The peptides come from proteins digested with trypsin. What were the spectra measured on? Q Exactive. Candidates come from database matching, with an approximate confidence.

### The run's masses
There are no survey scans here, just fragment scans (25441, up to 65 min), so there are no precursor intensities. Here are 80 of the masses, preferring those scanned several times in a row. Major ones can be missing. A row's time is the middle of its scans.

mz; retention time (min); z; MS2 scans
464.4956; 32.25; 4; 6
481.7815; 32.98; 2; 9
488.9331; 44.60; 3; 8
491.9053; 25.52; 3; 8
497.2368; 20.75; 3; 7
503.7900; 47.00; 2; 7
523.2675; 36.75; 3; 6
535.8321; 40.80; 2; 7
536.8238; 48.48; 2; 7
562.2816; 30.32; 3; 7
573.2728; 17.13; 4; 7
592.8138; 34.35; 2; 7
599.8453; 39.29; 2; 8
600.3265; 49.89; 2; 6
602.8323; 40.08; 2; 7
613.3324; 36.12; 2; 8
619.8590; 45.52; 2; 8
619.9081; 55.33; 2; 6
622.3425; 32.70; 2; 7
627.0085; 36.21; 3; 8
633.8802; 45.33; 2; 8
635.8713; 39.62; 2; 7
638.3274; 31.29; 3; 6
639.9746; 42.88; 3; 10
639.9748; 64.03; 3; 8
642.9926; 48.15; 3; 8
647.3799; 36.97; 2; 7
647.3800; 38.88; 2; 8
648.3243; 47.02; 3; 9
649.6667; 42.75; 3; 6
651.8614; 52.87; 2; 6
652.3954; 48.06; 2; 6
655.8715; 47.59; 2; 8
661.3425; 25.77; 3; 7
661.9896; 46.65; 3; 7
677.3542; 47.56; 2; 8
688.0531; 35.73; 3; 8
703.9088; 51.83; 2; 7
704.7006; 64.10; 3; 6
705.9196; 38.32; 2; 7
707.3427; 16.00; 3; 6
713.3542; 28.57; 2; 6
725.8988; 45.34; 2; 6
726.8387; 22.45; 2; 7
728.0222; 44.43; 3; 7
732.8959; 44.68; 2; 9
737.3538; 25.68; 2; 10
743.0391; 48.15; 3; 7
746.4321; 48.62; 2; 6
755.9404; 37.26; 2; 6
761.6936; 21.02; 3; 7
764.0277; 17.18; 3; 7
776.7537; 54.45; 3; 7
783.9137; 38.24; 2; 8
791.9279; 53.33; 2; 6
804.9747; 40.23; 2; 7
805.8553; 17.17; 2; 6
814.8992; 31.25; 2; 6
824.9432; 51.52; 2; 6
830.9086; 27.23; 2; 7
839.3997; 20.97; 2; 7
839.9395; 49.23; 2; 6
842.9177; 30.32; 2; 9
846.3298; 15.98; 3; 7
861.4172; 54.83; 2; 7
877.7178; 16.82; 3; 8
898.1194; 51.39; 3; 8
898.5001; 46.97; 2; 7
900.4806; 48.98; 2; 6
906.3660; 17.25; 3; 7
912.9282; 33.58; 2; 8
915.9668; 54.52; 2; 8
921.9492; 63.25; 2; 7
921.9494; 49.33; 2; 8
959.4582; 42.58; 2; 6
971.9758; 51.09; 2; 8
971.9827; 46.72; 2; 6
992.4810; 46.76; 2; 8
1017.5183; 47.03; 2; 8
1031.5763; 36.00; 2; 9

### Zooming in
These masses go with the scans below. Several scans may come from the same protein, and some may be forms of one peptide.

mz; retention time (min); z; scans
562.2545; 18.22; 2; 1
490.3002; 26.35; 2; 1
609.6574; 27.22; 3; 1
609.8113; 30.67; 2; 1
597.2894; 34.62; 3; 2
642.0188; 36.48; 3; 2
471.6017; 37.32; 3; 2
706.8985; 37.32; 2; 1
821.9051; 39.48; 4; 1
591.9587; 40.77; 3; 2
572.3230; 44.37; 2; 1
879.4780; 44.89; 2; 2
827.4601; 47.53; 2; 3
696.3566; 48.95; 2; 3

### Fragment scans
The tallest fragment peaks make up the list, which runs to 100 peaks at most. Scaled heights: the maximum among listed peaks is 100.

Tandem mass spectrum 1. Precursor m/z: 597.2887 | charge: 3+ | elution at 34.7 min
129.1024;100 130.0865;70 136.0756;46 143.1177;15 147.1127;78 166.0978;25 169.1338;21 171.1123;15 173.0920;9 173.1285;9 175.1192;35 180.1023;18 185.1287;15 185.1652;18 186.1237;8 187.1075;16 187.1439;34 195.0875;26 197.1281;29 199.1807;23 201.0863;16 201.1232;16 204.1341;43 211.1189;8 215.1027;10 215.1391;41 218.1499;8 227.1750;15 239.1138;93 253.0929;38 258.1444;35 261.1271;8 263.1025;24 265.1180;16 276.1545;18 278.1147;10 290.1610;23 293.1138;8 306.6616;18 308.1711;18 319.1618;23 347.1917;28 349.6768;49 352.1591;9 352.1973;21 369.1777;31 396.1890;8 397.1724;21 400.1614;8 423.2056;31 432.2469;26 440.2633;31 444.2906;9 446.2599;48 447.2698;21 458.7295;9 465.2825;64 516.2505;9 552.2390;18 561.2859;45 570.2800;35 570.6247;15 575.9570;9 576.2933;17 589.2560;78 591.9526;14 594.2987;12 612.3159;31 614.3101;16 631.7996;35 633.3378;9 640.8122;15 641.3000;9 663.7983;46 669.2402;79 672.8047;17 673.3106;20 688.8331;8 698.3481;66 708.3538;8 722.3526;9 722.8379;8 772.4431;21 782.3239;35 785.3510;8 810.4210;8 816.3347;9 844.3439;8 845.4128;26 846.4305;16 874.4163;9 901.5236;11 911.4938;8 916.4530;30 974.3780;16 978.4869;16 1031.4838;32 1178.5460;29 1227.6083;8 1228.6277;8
Matches: {"HTLLM[Oxidation]FDAFHDVAEK": 0.99}
Identified fragments: 129.1024 y1-H2O; 130.0865 y1-NH3; 147.1127 y1; 211.1189 a2; 239.1138 b2; 258.1444 y2-H2O; 276.1545 y2; 306.6616 b5^2+; 347.1917 y3; 349.6768 y6^2+; 352.1591 int HDV; 352.1973 b3; 400.1614 int FHD; 423.2056 y7^2+; 446.2599 y4; 447.2698 b4-H2O; 458.7295 y8^2+; 465.2825 b4; 561.2859 y5; 575.9570 p-CH4SO^3+; 576.2933 p-CH4SO^3+ iso1; 612.3159 b5; 663.7983 b11-H2O^2+; 672.8047 b11^2+; 673.3106 b11^2+ iso1; 698.3481 y6; 845.4128 y7; 874.4163 b7; 916.4530 y8; 1031.4838 y9; 1178.5460 y10

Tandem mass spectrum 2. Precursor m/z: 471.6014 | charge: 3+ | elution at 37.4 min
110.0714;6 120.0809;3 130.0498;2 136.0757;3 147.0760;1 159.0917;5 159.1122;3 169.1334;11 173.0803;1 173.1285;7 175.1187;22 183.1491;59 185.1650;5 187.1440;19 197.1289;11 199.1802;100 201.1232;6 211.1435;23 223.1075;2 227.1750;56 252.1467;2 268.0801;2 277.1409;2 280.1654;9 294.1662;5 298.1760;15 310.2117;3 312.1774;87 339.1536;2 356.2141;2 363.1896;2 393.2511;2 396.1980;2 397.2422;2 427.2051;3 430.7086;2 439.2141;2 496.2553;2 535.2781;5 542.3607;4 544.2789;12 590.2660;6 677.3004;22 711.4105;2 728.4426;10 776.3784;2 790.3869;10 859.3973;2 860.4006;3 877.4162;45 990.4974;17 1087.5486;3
Matches: {"LIVPLSLSYDHR": 0.99}
Identified fragments: 110.0714 imm(H); 136.0757 imm(Y); 169.1334 int VP-CO; 173.1285 int LS-CO; 175.1187 y1; 183.1491 int PL-CO; 197.1289 int VP; 199.1802 a2; 201.1232 int LS; 211.1435 int PL; 227.1750 b2; 280.1654 int PLS-H2O; 294.1662 y2-H2O; 298.1760 int PLS; 310.2117 int IVP; 312.1774 y2; 339.1536 y5^2+; 363.1896 y9^3+; 397.2422 int VPLS; 427.2051 y3; 439.2141 y7^2+; 535.2781 y9-H2O^2+; 544.2789 y9^2+; 590.2660 y4; 677.3004 y5; 790.3869 y6; 859.3973 y7-H2O; 860.4006 y7-H2O iso1; 877.4162 y7; 990.4974 y8; 1087.5486 y9

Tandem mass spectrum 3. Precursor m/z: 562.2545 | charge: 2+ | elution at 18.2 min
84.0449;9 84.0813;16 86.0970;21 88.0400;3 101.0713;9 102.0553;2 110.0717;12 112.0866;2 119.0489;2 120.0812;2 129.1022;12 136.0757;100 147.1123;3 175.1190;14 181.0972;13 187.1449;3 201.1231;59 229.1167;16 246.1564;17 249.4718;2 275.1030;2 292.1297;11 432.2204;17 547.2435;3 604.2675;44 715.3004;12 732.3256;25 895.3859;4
Matches: {"DLYQGDGEAR": 0.99}
Identified fragments: 84.0449 imm(E-H2O); 86.0970 imm(L/I); 88.0400 a1; 101.0713 imm(Q); 102.0553 imm(E); 112.0866 imm(R-NH3); 136.0757 imm(Y); 175.1190 y1; 201.1231 a2; 229.1167 b2; 246.1564 y2; 292.1297 int YQ; 432.2204 y4; 547.2435 y5; 604.2675 y6; 715.3004 y7-NH3; 732.3256 y7; 895.3859 y8

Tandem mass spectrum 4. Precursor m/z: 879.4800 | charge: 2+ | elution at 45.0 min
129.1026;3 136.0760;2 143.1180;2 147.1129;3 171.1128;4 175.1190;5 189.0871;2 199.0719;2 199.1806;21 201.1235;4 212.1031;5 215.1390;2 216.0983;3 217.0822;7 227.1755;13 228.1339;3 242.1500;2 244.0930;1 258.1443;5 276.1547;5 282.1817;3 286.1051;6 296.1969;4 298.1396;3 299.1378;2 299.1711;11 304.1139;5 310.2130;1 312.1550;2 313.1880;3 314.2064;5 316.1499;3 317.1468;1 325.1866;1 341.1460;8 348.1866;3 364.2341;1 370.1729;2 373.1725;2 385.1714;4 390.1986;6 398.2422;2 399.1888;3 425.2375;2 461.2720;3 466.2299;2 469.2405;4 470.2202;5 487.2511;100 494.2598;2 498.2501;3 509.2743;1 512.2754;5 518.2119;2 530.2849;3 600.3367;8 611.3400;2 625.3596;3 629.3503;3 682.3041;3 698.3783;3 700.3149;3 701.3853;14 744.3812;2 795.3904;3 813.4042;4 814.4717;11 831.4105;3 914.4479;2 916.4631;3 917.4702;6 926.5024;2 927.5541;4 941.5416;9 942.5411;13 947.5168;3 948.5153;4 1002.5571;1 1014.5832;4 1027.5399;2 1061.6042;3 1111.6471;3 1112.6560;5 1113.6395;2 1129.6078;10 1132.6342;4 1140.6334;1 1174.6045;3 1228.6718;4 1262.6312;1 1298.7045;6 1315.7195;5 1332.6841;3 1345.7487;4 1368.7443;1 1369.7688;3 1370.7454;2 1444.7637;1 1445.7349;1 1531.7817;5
Matches: {"LLSESVDSLITIPNEK": 0.99}
Identified fragments: 129.1026 y1-H2O; 147.1129 y1; 189.0871 int SE-CO; 199.0719 int SE-H2O; 199.1806 a2; 201.1235 int LS; 212.1031 int PN; 215.1390 int IT; 216.0983 int NE-CO; 217.0822 int SE; 227.1755 b2; 244.0930 int NE; 258.1443 y2-H2O; 276.1547 y2; 286.1051 int SES-H2O; 296.1969 b3-H2O; 298.1396 int ESV-H2O; 304.1139 int SES; 314.2064 b3; 316.1499 int ESV; 325.1866 int IPN; 341.1460 int PNE; 373.1725 y3-NH3; 390.1986 y3; 425.2375 b4-H2O; 469.2405 y4-H2O; 470.2202 y4-NH3; 487.2511 y4; 512.2754 b5-H2O; 530.2849 b5; 600.3367 y5; 611.3400 b6-H2O; 629.3503 b6; 701.3853 y6; 744.3812 b7; 813.4042 b8-H2O; 814.4717 y7; 831.4105 b8; 927.5541 y8; 1014.5832 y9; 1129.6078 y10; 1140.6334 b11-H2O; 1228.6718 y11; 1298.7045 y12-NH3; 1315.7195 y12; 1368.7443 b13; 1444.7637 y13; 1531.7817 y14

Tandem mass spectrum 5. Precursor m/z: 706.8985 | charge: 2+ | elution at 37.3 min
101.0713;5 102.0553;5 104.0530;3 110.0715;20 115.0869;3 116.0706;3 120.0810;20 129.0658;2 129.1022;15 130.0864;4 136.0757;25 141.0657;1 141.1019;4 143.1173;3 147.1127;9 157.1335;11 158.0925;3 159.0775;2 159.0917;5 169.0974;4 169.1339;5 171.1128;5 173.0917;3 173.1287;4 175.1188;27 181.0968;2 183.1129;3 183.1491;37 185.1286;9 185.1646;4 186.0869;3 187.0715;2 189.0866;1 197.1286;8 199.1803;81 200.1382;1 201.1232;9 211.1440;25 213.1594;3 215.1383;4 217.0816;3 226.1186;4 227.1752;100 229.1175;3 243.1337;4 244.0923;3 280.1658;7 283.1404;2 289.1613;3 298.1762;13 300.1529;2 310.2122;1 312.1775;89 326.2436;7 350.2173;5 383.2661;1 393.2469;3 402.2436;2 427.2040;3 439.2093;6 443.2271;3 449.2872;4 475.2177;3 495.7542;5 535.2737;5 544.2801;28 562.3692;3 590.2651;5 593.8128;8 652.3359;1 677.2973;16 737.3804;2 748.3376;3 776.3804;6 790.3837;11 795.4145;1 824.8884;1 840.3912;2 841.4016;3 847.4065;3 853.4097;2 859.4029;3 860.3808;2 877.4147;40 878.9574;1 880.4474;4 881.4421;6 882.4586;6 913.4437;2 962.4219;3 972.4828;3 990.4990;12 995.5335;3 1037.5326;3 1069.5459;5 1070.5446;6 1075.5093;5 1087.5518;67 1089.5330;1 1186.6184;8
Same neutral mass as scan 2, at another charge and at about the same time. Recurring here: scan 2's y4, y5, y6, y7, y7^2+, y8, y9 and y9^2+.
Matches: {"LIVPLSLSYDHR": 0.99}
Identified fragments: 110.0715 imm(H); 136.0757 imm(Y); 158.0925 y1-NH3; 169.1339 int VP-CO; 173.1287 int LS-CO; 175.1188 y1; 183.1129 int LS-H2O; 183.1491 int PL-CO; 185.1646 int IV-CO; 197.1286 int VP; 199.1803 a2; 201.1232 int LS; 211.1440 int PL; 213.1594 int IV; 227.1752 b2; 280.1658 int PLS-H2O; 298.1762 int PLS; 310.2122 int IVP; 312.1775 y2; 326.2436 b3; 427.2040 y3; 439.2093 y7^2+; 495.7542 y8^2+; 535.2737 y9-H2O^2+; 544.2801 y9^2+; 590.2651 y4; 593.8128 y10^2+; 677.2973 y5; 790.3837 y6; 859.4029 y7-H2O; 860.3808 y7-NH3; 877.4147 y7; 972.4828 y8-H2O; 990.4990 y8; 1069.5459 y9-H2O; 1070.5446 y9-H2O iso1; 1087.5518 y9; 1186.6184 y10

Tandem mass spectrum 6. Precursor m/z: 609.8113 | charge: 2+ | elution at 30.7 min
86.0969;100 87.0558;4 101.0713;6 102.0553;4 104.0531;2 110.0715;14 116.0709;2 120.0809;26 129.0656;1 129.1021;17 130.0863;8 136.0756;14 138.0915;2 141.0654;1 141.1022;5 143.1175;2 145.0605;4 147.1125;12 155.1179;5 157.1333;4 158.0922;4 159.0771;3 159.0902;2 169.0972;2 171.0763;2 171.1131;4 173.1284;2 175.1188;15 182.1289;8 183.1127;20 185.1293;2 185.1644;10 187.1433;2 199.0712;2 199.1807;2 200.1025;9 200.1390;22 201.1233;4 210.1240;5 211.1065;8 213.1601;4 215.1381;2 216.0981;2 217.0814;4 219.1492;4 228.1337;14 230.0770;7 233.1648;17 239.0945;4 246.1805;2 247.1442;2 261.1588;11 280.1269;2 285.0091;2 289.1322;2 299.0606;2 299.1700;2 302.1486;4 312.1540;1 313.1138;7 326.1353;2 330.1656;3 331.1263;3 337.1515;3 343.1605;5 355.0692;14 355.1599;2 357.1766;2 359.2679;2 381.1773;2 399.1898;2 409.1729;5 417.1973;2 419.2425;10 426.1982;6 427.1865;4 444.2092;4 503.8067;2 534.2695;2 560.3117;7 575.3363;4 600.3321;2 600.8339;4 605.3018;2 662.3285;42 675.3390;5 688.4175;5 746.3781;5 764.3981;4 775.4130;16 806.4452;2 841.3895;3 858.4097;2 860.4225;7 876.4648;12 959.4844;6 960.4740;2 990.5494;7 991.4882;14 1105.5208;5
Matches: {"INDTLGADIMR": 0.99}
Identified fragments: 86.0969 imm(L/I); 87.0558 imm(N); 101.0713 int GA-CO; 104.0531 imm(M); 129.0656 int GA; 143.1175 int LG-CO; 158.0922 y1-NH3; 171.1131 int LG; 175.1188 y1; 187.1433 int TL-CO; 199.0712 int DT-H2O; 200.1390 a2; 210.1240 b2-H2O; 211.1065 b2-NH3; 215.1381 int TL; 217.0814 int DT; 228.1337 b2; 230.0770 int ND; 289.1322 y2-NH3; 312.1540 int DTL-H2O; 313.1138 int NDT-H2O; 326.1353 b3-NH3; 330.1656 int DTL; 331.1263 int NDT; 343.1605 b3; 357.1766 int LGAD; 419.2425 y3; 426.1982 b4-H2O; 427.1865 b4-NH3; 444.2092 b4; 534.2695 y4; 605.3018 y5; 662.3285 y6; 775.4130 y7; 876.4648 y8; 991.4882 y9; 1105.5208 y10

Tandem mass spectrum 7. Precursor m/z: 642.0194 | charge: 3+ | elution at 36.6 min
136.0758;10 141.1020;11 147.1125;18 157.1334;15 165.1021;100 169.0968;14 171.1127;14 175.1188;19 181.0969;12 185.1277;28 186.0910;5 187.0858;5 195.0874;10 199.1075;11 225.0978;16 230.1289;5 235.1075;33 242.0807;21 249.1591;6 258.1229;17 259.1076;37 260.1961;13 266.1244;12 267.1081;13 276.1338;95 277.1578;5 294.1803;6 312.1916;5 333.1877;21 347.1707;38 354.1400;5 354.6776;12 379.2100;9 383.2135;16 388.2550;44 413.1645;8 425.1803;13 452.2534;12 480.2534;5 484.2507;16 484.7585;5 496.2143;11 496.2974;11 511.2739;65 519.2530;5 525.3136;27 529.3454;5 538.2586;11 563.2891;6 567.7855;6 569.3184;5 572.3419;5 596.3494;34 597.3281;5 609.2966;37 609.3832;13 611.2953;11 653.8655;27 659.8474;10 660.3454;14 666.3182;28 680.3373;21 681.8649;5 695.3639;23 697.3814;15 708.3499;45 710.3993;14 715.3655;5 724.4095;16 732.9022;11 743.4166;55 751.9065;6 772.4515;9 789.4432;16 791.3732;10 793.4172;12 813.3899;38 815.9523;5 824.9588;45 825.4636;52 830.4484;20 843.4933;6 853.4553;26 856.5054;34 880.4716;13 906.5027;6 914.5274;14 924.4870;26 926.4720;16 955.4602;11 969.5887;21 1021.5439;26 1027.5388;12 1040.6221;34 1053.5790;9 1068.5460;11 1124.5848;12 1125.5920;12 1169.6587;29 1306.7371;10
Matches: {"FQALASHEALLFAHGALK": 0.99}
Identified fragments: 147.1125 y1; 258.1229 b2-H2O; 259.1076 b2-NH3; 260.1961 y2; 266.1244 int AHG; 276.1338 b2; 347.1707 b3; 354.1400 int SHE; 379.2100 int HGAL; 388.2550 y4; 425.1803 int ASHE; 525.3136 y5; 596.3494 y6; 653.8655 y12^2+; 697.3814 y13^2+; 732.9022 y14^2+; 743.4166 y7; 789.4432 y15^2+; 815.9523 y16-H2O^2+; 824.9588 y16^2+; 825.4636 y16^2+ iso1; 856.5054 y8; 880.4716 b17-H2O^2+; 955.4602 b9; 969.5887 y9; 1040.6221 y10; 1068.5460 b10; 1169.6587 y11
Likely interfering peptide: DFPAEDLLHAR, 2+, precursor 642.32. Ions: 175.1188 y1; 383.2135 y3; 496.2974 y4; 609.3832 y5; 724.4095 y6; 853.4553 y7; 924.4870 y8; 1021.5439 y9

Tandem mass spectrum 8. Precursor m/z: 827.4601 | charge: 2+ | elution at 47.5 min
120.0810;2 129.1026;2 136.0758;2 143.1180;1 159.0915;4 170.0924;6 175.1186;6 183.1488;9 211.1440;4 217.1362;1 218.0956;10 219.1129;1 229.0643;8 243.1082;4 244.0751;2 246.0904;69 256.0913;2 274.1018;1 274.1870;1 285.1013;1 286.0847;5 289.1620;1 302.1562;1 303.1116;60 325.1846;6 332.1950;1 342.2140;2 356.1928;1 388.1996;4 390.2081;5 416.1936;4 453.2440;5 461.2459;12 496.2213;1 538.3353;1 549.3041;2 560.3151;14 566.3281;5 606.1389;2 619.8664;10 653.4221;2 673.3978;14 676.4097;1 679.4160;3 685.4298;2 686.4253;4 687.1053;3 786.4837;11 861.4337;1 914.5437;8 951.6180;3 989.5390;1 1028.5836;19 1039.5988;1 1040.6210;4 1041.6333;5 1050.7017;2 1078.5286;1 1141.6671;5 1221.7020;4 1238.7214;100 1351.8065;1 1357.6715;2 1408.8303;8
Matches: {"NMGLPINQLIVATNR": 0.99}
Identified fragments: 175.1186 y1; 183.1488 int LP-CO; 211.1440 int LP; 218.0956 a2; 229.0643 b2-NH3; 243.1082 int NQ; 246.0904 b2; 285.1013 b3-H2O; 286.0847 b3-NH3; 289.1620 y2; 303.1116 b3; 325.1846 int PIN; 356.1928 int INQ; 388.1996 a4; 390.2081 y3; 416.1936 b4; 453.2440 int PINQ; 461.2459 y4; 496.2213 b5-NH3; 560.3151 y5; 566.3281 int PINQL; 619.8664 y11^2+; 673.3978 y6; 676.4097 y12^2+; 679.4160 int PINQLI; 786.4837 y7; 914.5437 y8; 1028.5836 y9; 1141.6671 y10; 1221.7020 y11-NH3; 1238.7214 y11; 1351.8065 y12; 1408.8303 y13

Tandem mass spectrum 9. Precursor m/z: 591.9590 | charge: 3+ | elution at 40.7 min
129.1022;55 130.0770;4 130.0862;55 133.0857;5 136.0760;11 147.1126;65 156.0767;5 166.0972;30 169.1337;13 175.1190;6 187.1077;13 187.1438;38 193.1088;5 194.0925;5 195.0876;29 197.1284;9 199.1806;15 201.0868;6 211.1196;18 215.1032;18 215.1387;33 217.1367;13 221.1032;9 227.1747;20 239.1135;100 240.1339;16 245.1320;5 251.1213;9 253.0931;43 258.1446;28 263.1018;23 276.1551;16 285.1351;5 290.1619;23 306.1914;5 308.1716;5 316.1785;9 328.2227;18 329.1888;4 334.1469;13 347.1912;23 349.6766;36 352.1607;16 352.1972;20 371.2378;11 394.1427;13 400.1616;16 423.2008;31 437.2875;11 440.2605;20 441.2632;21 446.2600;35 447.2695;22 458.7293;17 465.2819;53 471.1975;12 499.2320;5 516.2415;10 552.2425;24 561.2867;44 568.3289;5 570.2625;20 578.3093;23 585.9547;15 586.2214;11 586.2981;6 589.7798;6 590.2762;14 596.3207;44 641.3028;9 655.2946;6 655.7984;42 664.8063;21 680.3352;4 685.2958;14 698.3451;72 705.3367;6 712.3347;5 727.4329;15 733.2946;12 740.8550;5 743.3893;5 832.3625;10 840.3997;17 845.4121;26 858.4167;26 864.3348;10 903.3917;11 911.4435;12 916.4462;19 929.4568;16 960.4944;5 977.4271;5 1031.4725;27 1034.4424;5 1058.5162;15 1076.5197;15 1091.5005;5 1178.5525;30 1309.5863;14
Relative to scan 1, this peptide measures about 15.99 Da lighter. Shared peaks include scan 1's y5, y6, y6^2+, y7, y8, y8^2+, y9 and y10. Shifted by that mass, divided by the ion's charge: that scan's b5 to 596.3207, b7 to 858.4167, b11^2+ to 664.8063.
Matches: {"HTLLMFDAFHDVAEK": 0.99}
Identified fragments: 129.1022 y1-H2O; 130.0862 y1-NH3; 147.1126 y1; 187.1077 int DV-CO; 187.1438 int TL-CO; 197.1284 int TL-H2O; 199.1806 int LL-CO; 201.0868 int AE; 211.1196 a2; 215.1032 int DV; 215.1387 int TL; 217.1367 int LM-CO; 221.1032 b2-H2O; 227.1747 int LL; 239.1135 b2; 245.1320 int LM; 253.0931 int HD; 258.1446 y2-H2O; 263.1018 int FD; 276.1551 y2; 285.1351 int FH; 328.2227 int TLL; 347.1912 y3; 349.6766 y6^2+; 352.1607 int HDV; 352.1972 b3; 394.1427 int MFD; 400.1616 int FHD; 423.2008 int HDVA; 437.2875 a4; 446.2600 y4; 447.2695 b4-H2O; 458.7293 y8^2+; 465.2819 b4; 471.1975 int DAFH; 499.2320 int FHDV; 516.2415 y9^2+; 561.2867 y5; 568.3289 a5; 578.3093 b5-H2O; 585.9547 p-H2O^3+; 589.7798 y10^2+; 596.3207 b5; 655.2946 y11^2+; 655.7984 b11-H2O^2+; 664.8063 b11^2+; 680.3352 y6-H2O; 698.3451 y6; 705.3367 b12-H2O^2+; 740.8550 b13-H2O^2+; 743.3893 b6; 840.3997 b7-H2O; 845.4121 y7; 858.4167 b7; 911.4435 b8-H2O; 916.4462 y8; 929.4568 b8; 1031.4725 y9; 1058.5162 b9-H2O; 1076.5197 b9; 1178.5525 y10; 1309.5863 y11

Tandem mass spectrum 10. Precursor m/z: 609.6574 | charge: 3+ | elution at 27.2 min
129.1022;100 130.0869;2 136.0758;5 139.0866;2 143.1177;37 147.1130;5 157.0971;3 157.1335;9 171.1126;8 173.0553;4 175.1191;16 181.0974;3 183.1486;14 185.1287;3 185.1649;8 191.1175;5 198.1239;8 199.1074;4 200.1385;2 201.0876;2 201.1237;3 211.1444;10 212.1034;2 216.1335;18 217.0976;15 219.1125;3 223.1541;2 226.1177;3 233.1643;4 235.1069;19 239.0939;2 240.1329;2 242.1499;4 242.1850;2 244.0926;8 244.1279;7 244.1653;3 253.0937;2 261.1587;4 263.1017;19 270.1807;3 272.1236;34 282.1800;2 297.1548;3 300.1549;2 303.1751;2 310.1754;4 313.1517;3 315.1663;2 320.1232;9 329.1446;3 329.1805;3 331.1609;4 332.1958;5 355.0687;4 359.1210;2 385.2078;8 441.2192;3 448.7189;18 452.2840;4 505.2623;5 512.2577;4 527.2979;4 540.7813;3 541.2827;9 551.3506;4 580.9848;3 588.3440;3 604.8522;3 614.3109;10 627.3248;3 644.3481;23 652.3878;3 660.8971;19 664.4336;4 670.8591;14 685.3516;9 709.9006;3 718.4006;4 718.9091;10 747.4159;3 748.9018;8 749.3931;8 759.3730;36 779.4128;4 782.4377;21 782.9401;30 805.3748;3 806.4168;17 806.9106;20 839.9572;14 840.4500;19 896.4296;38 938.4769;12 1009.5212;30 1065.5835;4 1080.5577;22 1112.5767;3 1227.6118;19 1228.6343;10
Matches: {"SKDGVLFALHDNNLQR": 0.99}
Identified fragments: 175.1191 y1; 198.1239 b2-H2O; 199.1074 b2-NH3; 216.1335 b2; 244.1279 b5^2+; 270.1807 int GVL; 272.1236 int DGV; 303.1751 y2; 313.1517 b3-H2O; 331.1609 b3; 332.1958 int LFA; 385.2078 int DGVL; 448.7189 y7^2+; 505.2623 y8^2+; 540.7813 y9^2+; 614.3109 y10^2+; 627.3248 y5-NH3; 644.3481 y5; 670.8591 y11^2+; 747.4159 b7; 748.9018 y13^2+; 759.3730 y6; 806.4168 y14^2+; 896.4296 y7; 1009.5212 y8; 1080.5577 y9; 1227.6118 y10

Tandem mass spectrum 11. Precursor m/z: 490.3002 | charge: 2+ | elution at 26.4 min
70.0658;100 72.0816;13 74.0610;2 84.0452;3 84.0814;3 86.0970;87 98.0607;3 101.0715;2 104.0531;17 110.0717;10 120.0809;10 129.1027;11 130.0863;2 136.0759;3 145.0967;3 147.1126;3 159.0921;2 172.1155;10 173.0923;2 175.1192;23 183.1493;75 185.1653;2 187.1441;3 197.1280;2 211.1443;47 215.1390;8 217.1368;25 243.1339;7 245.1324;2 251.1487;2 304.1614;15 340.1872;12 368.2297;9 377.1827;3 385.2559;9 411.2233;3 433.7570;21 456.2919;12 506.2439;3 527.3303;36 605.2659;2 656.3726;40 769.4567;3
Matches: {"LPLEAAPIR": 0.99}
Identified fragments: 70.0658 imm(P); 84.0452 imm(E-H2O); 86.0970 imm(L/I); 175.1192 y1; 183.1493 a2; 211.1443 b2; 215.1390 int LE-CO; 243.1339 int LE; 340.1872 int PLE; 368.2297 y3-NH3; 385.2559 y3; 411.2233 int PLEA; 433.7570 y8^2+; 456.2919 y4; 527.3303 y5; 656.3726 y6; 769.4567 y7

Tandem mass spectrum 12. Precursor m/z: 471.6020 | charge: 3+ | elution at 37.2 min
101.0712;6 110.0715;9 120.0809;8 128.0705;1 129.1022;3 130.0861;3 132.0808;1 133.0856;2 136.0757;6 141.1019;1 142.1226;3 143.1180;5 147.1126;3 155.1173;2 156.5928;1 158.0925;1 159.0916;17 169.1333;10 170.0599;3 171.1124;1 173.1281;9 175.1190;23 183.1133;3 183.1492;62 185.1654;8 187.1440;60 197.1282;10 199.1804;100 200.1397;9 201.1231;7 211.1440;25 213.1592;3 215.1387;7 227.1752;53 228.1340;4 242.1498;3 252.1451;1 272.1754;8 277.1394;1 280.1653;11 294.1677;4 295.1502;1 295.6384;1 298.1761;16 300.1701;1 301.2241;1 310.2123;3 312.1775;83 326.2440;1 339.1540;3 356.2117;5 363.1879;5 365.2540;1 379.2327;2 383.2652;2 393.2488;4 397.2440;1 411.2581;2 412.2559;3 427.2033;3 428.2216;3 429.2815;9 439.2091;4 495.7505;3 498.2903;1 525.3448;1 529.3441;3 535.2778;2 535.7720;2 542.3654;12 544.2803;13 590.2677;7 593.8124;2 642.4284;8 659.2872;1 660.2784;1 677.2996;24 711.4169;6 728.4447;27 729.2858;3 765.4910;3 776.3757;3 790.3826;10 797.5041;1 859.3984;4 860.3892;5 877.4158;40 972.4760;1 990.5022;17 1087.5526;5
Same neutral mass as scan 5, at another charge and at about the same time. Recurring here: scan 5's y6, y7, y7^2+, y8, y8^2+, y9, y9^2+ and y10^2+.
Matches: {"LIVPLSLSYDHR": 0.99}
Identified fragments: 110.0715 imm(H); 136.0757 imm(Y); 156.5928 y2^2+; 158.0925 y1-NH3; 169.1333 int VP-CO; 173.1281 int LS-CO; 175.1190 y1; 183.1133 int LS-H2O; 183.1492 int PL-CO; 185.1654 int IV-CO; 197.1282 int VP; 199.1804 a2; 201.1231 int LS; 211.1440 int PL; 213.1592 int IV; 227.1752 b2; 280.1653 int PLS-H2O; 294.1677 y2-H2O; 295.1502 y2-NH3; 295.6384 y4^2+; 298.1761 int PLS; 310.2123 int IVP; 312.1775 y2; 326.2440 b3; 339.1540 y5^2+; 363.1879 y9^3+; 397.2440 int VPLS; 411.2581 int PLSL; 427.2033 y3; 439.2091 y7^2+; 495.7505 y8^2+; 498.2903 int PLSLS; 535.2778 y9-H2O^2+; 535.7720 y9-NH3^2+; 544.2803 y9^2+; 590.2677 y4; 593.8124 y10^2+; 659.2872 y5-H2O; 660.2784 y5-NH3; 677.2996 y5; 790.3826 y6; 859.3984 y7-H2O; 860.3892 y7-NH3; 877.4158 y7; 990.5022 y8; 1087.5526 y9

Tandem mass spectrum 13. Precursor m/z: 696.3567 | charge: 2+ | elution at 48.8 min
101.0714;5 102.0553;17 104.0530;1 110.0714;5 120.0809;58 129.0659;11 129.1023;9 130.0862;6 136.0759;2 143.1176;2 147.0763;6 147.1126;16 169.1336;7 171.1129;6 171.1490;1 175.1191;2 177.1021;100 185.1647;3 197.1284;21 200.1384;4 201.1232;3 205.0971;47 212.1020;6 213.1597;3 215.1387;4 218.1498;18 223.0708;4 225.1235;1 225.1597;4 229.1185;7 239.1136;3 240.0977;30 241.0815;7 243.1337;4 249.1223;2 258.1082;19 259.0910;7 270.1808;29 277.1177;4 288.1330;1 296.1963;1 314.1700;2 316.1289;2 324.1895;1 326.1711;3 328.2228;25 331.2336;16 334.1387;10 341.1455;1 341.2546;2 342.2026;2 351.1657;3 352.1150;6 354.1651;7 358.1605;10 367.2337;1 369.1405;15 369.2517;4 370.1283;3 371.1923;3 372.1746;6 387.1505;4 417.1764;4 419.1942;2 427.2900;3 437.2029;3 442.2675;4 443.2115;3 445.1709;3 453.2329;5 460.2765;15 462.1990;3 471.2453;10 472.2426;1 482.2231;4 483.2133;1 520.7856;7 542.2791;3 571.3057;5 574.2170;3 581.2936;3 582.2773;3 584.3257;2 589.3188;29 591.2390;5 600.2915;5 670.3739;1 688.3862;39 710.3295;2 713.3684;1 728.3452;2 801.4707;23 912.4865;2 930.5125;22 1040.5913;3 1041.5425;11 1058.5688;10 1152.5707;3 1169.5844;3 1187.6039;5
Matches: {"GFEQEIVEELAK": 0.99}
Identified fragments: 101.0714 imm(Q); 102.0553 imm(E); 120.0809 imm(F); 129.1023 y1-H2O; 130.0862 y1-NH3; 147.1126 y1; 177.1021 a2; 185.1647 int IV-CO; 200.1384 y2-H2O; 201.1232 y2-NH3; 205.0971 b2; 213.1597 int IV; 215.1387 int EI-CO; 218.1498 y2; 225.1235 int EI-H2O; 229.1185 int VE; 240.0977 int EQ-H2O; 241.0815 int EE-H2O; 243.1337 int EI; 249.1223 int FE-CO; 258.1082 int EQ; 259.0910 int EE; 277.1177 int FE; 314.1700 int ELA; 316.1289 b3-H2O; 324.1895 int EIV-H2O; 331.2336 y3; 334.1387 b3; 342.2026 int EIV; 354.1651 int EEL-H2O; 358.1605 int VEE; 369.1405 int EQE-H2O; 371.1923 int QEI; 372.1746 int EEL; 387.1505 int EQE; 442.2675 y4-H2O; 443.2115 int EELA; 445.1709 b4-NH3; 460.2765 y4; 462.1990 b4; 471.2453 int EIVE; 520.7856 y9-H2O^2+; 571.3057 y5-H2O; 574.2170 b5-NH3; 589.3188 y5; 591.2390 b5; 670.3739 y6-H2O; 688.3862 y6; 801.4707 y7; 930.5125 y8; 1041.5425 y9-NH3; 1058.5688 y9; 1187.6039 y10

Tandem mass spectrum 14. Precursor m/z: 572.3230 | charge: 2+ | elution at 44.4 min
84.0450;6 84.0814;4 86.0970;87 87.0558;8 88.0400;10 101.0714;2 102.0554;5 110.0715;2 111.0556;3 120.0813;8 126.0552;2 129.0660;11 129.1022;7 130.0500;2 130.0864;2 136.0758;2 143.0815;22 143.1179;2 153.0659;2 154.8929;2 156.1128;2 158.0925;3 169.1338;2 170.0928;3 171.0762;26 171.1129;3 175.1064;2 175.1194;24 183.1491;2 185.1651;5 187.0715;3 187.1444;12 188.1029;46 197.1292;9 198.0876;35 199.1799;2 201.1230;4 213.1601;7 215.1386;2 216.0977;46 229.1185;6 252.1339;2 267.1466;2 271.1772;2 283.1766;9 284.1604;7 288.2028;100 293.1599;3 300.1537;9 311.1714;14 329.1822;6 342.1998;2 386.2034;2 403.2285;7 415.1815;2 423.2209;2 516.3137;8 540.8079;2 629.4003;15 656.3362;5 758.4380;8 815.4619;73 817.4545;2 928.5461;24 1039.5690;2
Matches: {"NTIGELLDIR": 0.99}
Identified fragments: 84.0450 imm(E-H2O); 86.0970 imm(L/I); 87.0558 a1; 88.0400 imm(D); 102.0554 imm(E); 143.1179 int IG-CO; 158.0925 y1-NH3; 171.1129 int IG; 175.1194 y1; 187.0715 int GE; 187.1444 int TI-CO; 188.1029 a2; 197.1292 int TI-H2O; 198.0876 b2-H2O; 201.1230 int LD-CO; 215.1386 int TI; 216.0977 b2; 229.1185 int LD; 271.1772 y2-NH3; 288.2028 y2; 300.1537 int IGE; 311.1714 b3-H2O; 329.1822 b3; 342.1998 int LLD; 386.2034 b4; 403.2285 y3; 516.3137 y4; 629.4003 y5; 758.4380 y6; 815.4619 y7; 928.5461 y8

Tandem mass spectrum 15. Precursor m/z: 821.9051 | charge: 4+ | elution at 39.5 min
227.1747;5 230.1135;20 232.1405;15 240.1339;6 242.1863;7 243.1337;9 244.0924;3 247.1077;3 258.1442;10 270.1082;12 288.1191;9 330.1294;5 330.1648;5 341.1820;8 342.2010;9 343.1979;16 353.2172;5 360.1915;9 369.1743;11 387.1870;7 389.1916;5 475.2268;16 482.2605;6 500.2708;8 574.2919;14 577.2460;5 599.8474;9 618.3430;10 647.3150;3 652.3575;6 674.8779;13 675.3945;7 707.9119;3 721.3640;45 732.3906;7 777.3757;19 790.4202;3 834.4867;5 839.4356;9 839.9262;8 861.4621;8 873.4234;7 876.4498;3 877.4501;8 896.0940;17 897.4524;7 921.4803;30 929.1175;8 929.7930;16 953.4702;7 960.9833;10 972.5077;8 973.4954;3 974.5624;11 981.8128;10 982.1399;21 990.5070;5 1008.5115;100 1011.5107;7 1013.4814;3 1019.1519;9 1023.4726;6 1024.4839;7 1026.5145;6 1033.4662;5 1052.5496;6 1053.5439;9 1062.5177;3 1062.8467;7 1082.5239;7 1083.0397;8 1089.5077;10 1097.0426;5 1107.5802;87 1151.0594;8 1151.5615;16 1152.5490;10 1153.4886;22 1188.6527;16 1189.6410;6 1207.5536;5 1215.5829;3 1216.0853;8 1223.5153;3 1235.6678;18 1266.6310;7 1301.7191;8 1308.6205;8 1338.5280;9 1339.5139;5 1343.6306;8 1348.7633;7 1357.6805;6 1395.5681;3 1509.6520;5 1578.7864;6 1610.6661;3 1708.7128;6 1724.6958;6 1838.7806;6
Matches: {"VLESAVANAEHNEGADVDDLKVSTVFVNEGR": 0.99}
Identified fragments: 232.1405 y2; 240.1339 int SAV-H2O; 242.1863 int LK; 243.1337 int LE; 244.0924 int NE; 258.1442 int SAV; 270.1082 int ESA-H2O; 288.1191 int ESA; 330.1294 int DVD; 330.1648 int LES; 342.2010 b3; 387.1870 int ESAV; 475.2268 y4; 482.2605 b5-H2O; 500.2708 b5; 574.2919 y5; 618.3430 y11^2+; 652.3575 b7-H2O; 674.8779 y12^2+; 721.3640 y6; 732.3906 y13^2+; 839.4356 y15^2+; 896.0940 y25^3+; 921.4803 y8; 929.1175 y26^3+; 960.9833 y18^2+; 981.8128 y28^3+; 982.1399 y28^3+ iso1; 990.5070 y9-H2O; 1008.5115 y9; 1062.5177 y30^3+; 1062.8467 y30^3+ iso1; 1082.5239 y20^2+; 1089.5077 b21^2+; 1107.5802 y10; 1151.0594 y21^2+; 1151.5615 y21^2+ iso1; 1215.5829 y22^2+; 1216.0853 y22^2+ iso1; 1235.6678 y11; 1343.6306 y25^2+; 1348.7633 y12; 1578.7864 y14

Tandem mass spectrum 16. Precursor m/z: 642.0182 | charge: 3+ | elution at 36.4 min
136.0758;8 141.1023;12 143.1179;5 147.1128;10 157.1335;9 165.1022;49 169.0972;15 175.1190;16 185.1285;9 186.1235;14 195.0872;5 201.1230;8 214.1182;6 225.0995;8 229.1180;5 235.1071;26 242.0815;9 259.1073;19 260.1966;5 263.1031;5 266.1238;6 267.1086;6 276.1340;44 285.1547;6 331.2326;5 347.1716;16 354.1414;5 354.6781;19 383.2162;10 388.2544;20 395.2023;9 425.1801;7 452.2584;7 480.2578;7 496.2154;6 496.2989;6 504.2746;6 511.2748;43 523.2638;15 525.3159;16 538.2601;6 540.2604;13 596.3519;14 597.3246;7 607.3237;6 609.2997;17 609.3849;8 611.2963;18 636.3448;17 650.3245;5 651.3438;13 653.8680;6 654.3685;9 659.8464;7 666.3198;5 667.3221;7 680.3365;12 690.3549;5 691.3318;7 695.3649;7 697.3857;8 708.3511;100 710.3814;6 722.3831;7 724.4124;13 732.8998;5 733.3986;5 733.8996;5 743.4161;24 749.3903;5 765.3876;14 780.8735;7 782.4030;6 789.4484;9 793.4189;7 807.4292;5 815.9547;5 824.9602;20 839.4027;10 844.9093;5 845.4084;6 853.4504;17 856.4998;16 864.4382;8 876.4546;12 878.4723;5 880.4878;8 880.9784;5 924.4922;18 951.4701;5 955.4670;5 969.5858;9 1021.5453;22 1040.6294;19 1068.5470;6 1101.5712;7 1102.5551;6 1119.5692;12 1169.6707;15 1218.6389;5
The same precursor as scan 7 and at about the same time. Recurring here: scan 7's y9, y10, y11, y12^2+, y13^2+, y14^2+, y15^2+ and y16^2+.
Matches: {"FQALASHEALLFAHGALK": 0.99}
Identified fragments: 147.1128 y1; 259.1073 b2-NH3; 260.1966 y2; 266.1238 int AHG; 276.1340 b2; 331.2326 y3; 347.1716 b3; 354.1414 int SHE; 388.2544 y4; 425.1801 int ASHE; 525.3159 y5; 596.3519 y6; 636.3448 p-NH3^3+; 653.8680 y12^2+; 654.3685 y12^2+ iso1; 697.3857 y13^2+; 732.8998 y14^2+; 733.3986 y14^2+ iso1; 733.8996 y14^2+ iso2; 743.4161 y7; 789.4484 y15^2+; 815.9547 y16-H2O^2+; 824.9602 y16^2+; 856.4998 y8; 880.4878 y17-NH3^2+; 955.4670 b9; 969.5858 y9; 1040.6294 y10; 1068.5470 b10; 1169.6707 y11
Likely interfering peptide: DFPAEDLLHAR, 2+, precursor 642.32. Ions: 175.1190 y1; 263.1031 b2; 383.2162 y3; 496.2989 y4; 609.3849 y5; 724.4124 y6; 853.4504 y7; 924.4922 y8; 1021.5453 y9

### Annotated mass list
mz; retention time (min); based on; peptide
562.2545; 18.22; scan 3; DLYQGDGEAR
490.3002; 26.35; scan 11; LPLEAAPIR
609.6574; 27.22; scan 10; SKDGVLFALHDNNLQR
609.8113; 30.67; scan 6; INDTLGADIMR
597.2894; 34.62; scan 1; HTLLM[Oxidation]FDAFHDVAEK
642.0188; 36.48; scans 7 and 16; FQALASHEALLFAHGALK
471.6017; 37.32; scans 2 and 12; LIVPLSLSYDHR
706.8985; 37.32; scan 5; LIVPLSLSYDHR
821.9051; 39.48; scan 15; VLESAVANAEHNEGADVDDLKVSTVFVNEGR
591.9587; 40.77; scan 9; HTLLMFDAFHDVAEK
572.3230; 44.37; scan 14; NTIGELLDIR
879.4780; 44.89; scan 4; LLSESVDSLITIPNEK
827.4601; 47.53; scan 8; NMGLPINQLIVATNR
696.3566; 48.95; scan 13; GFEQEIVEELAK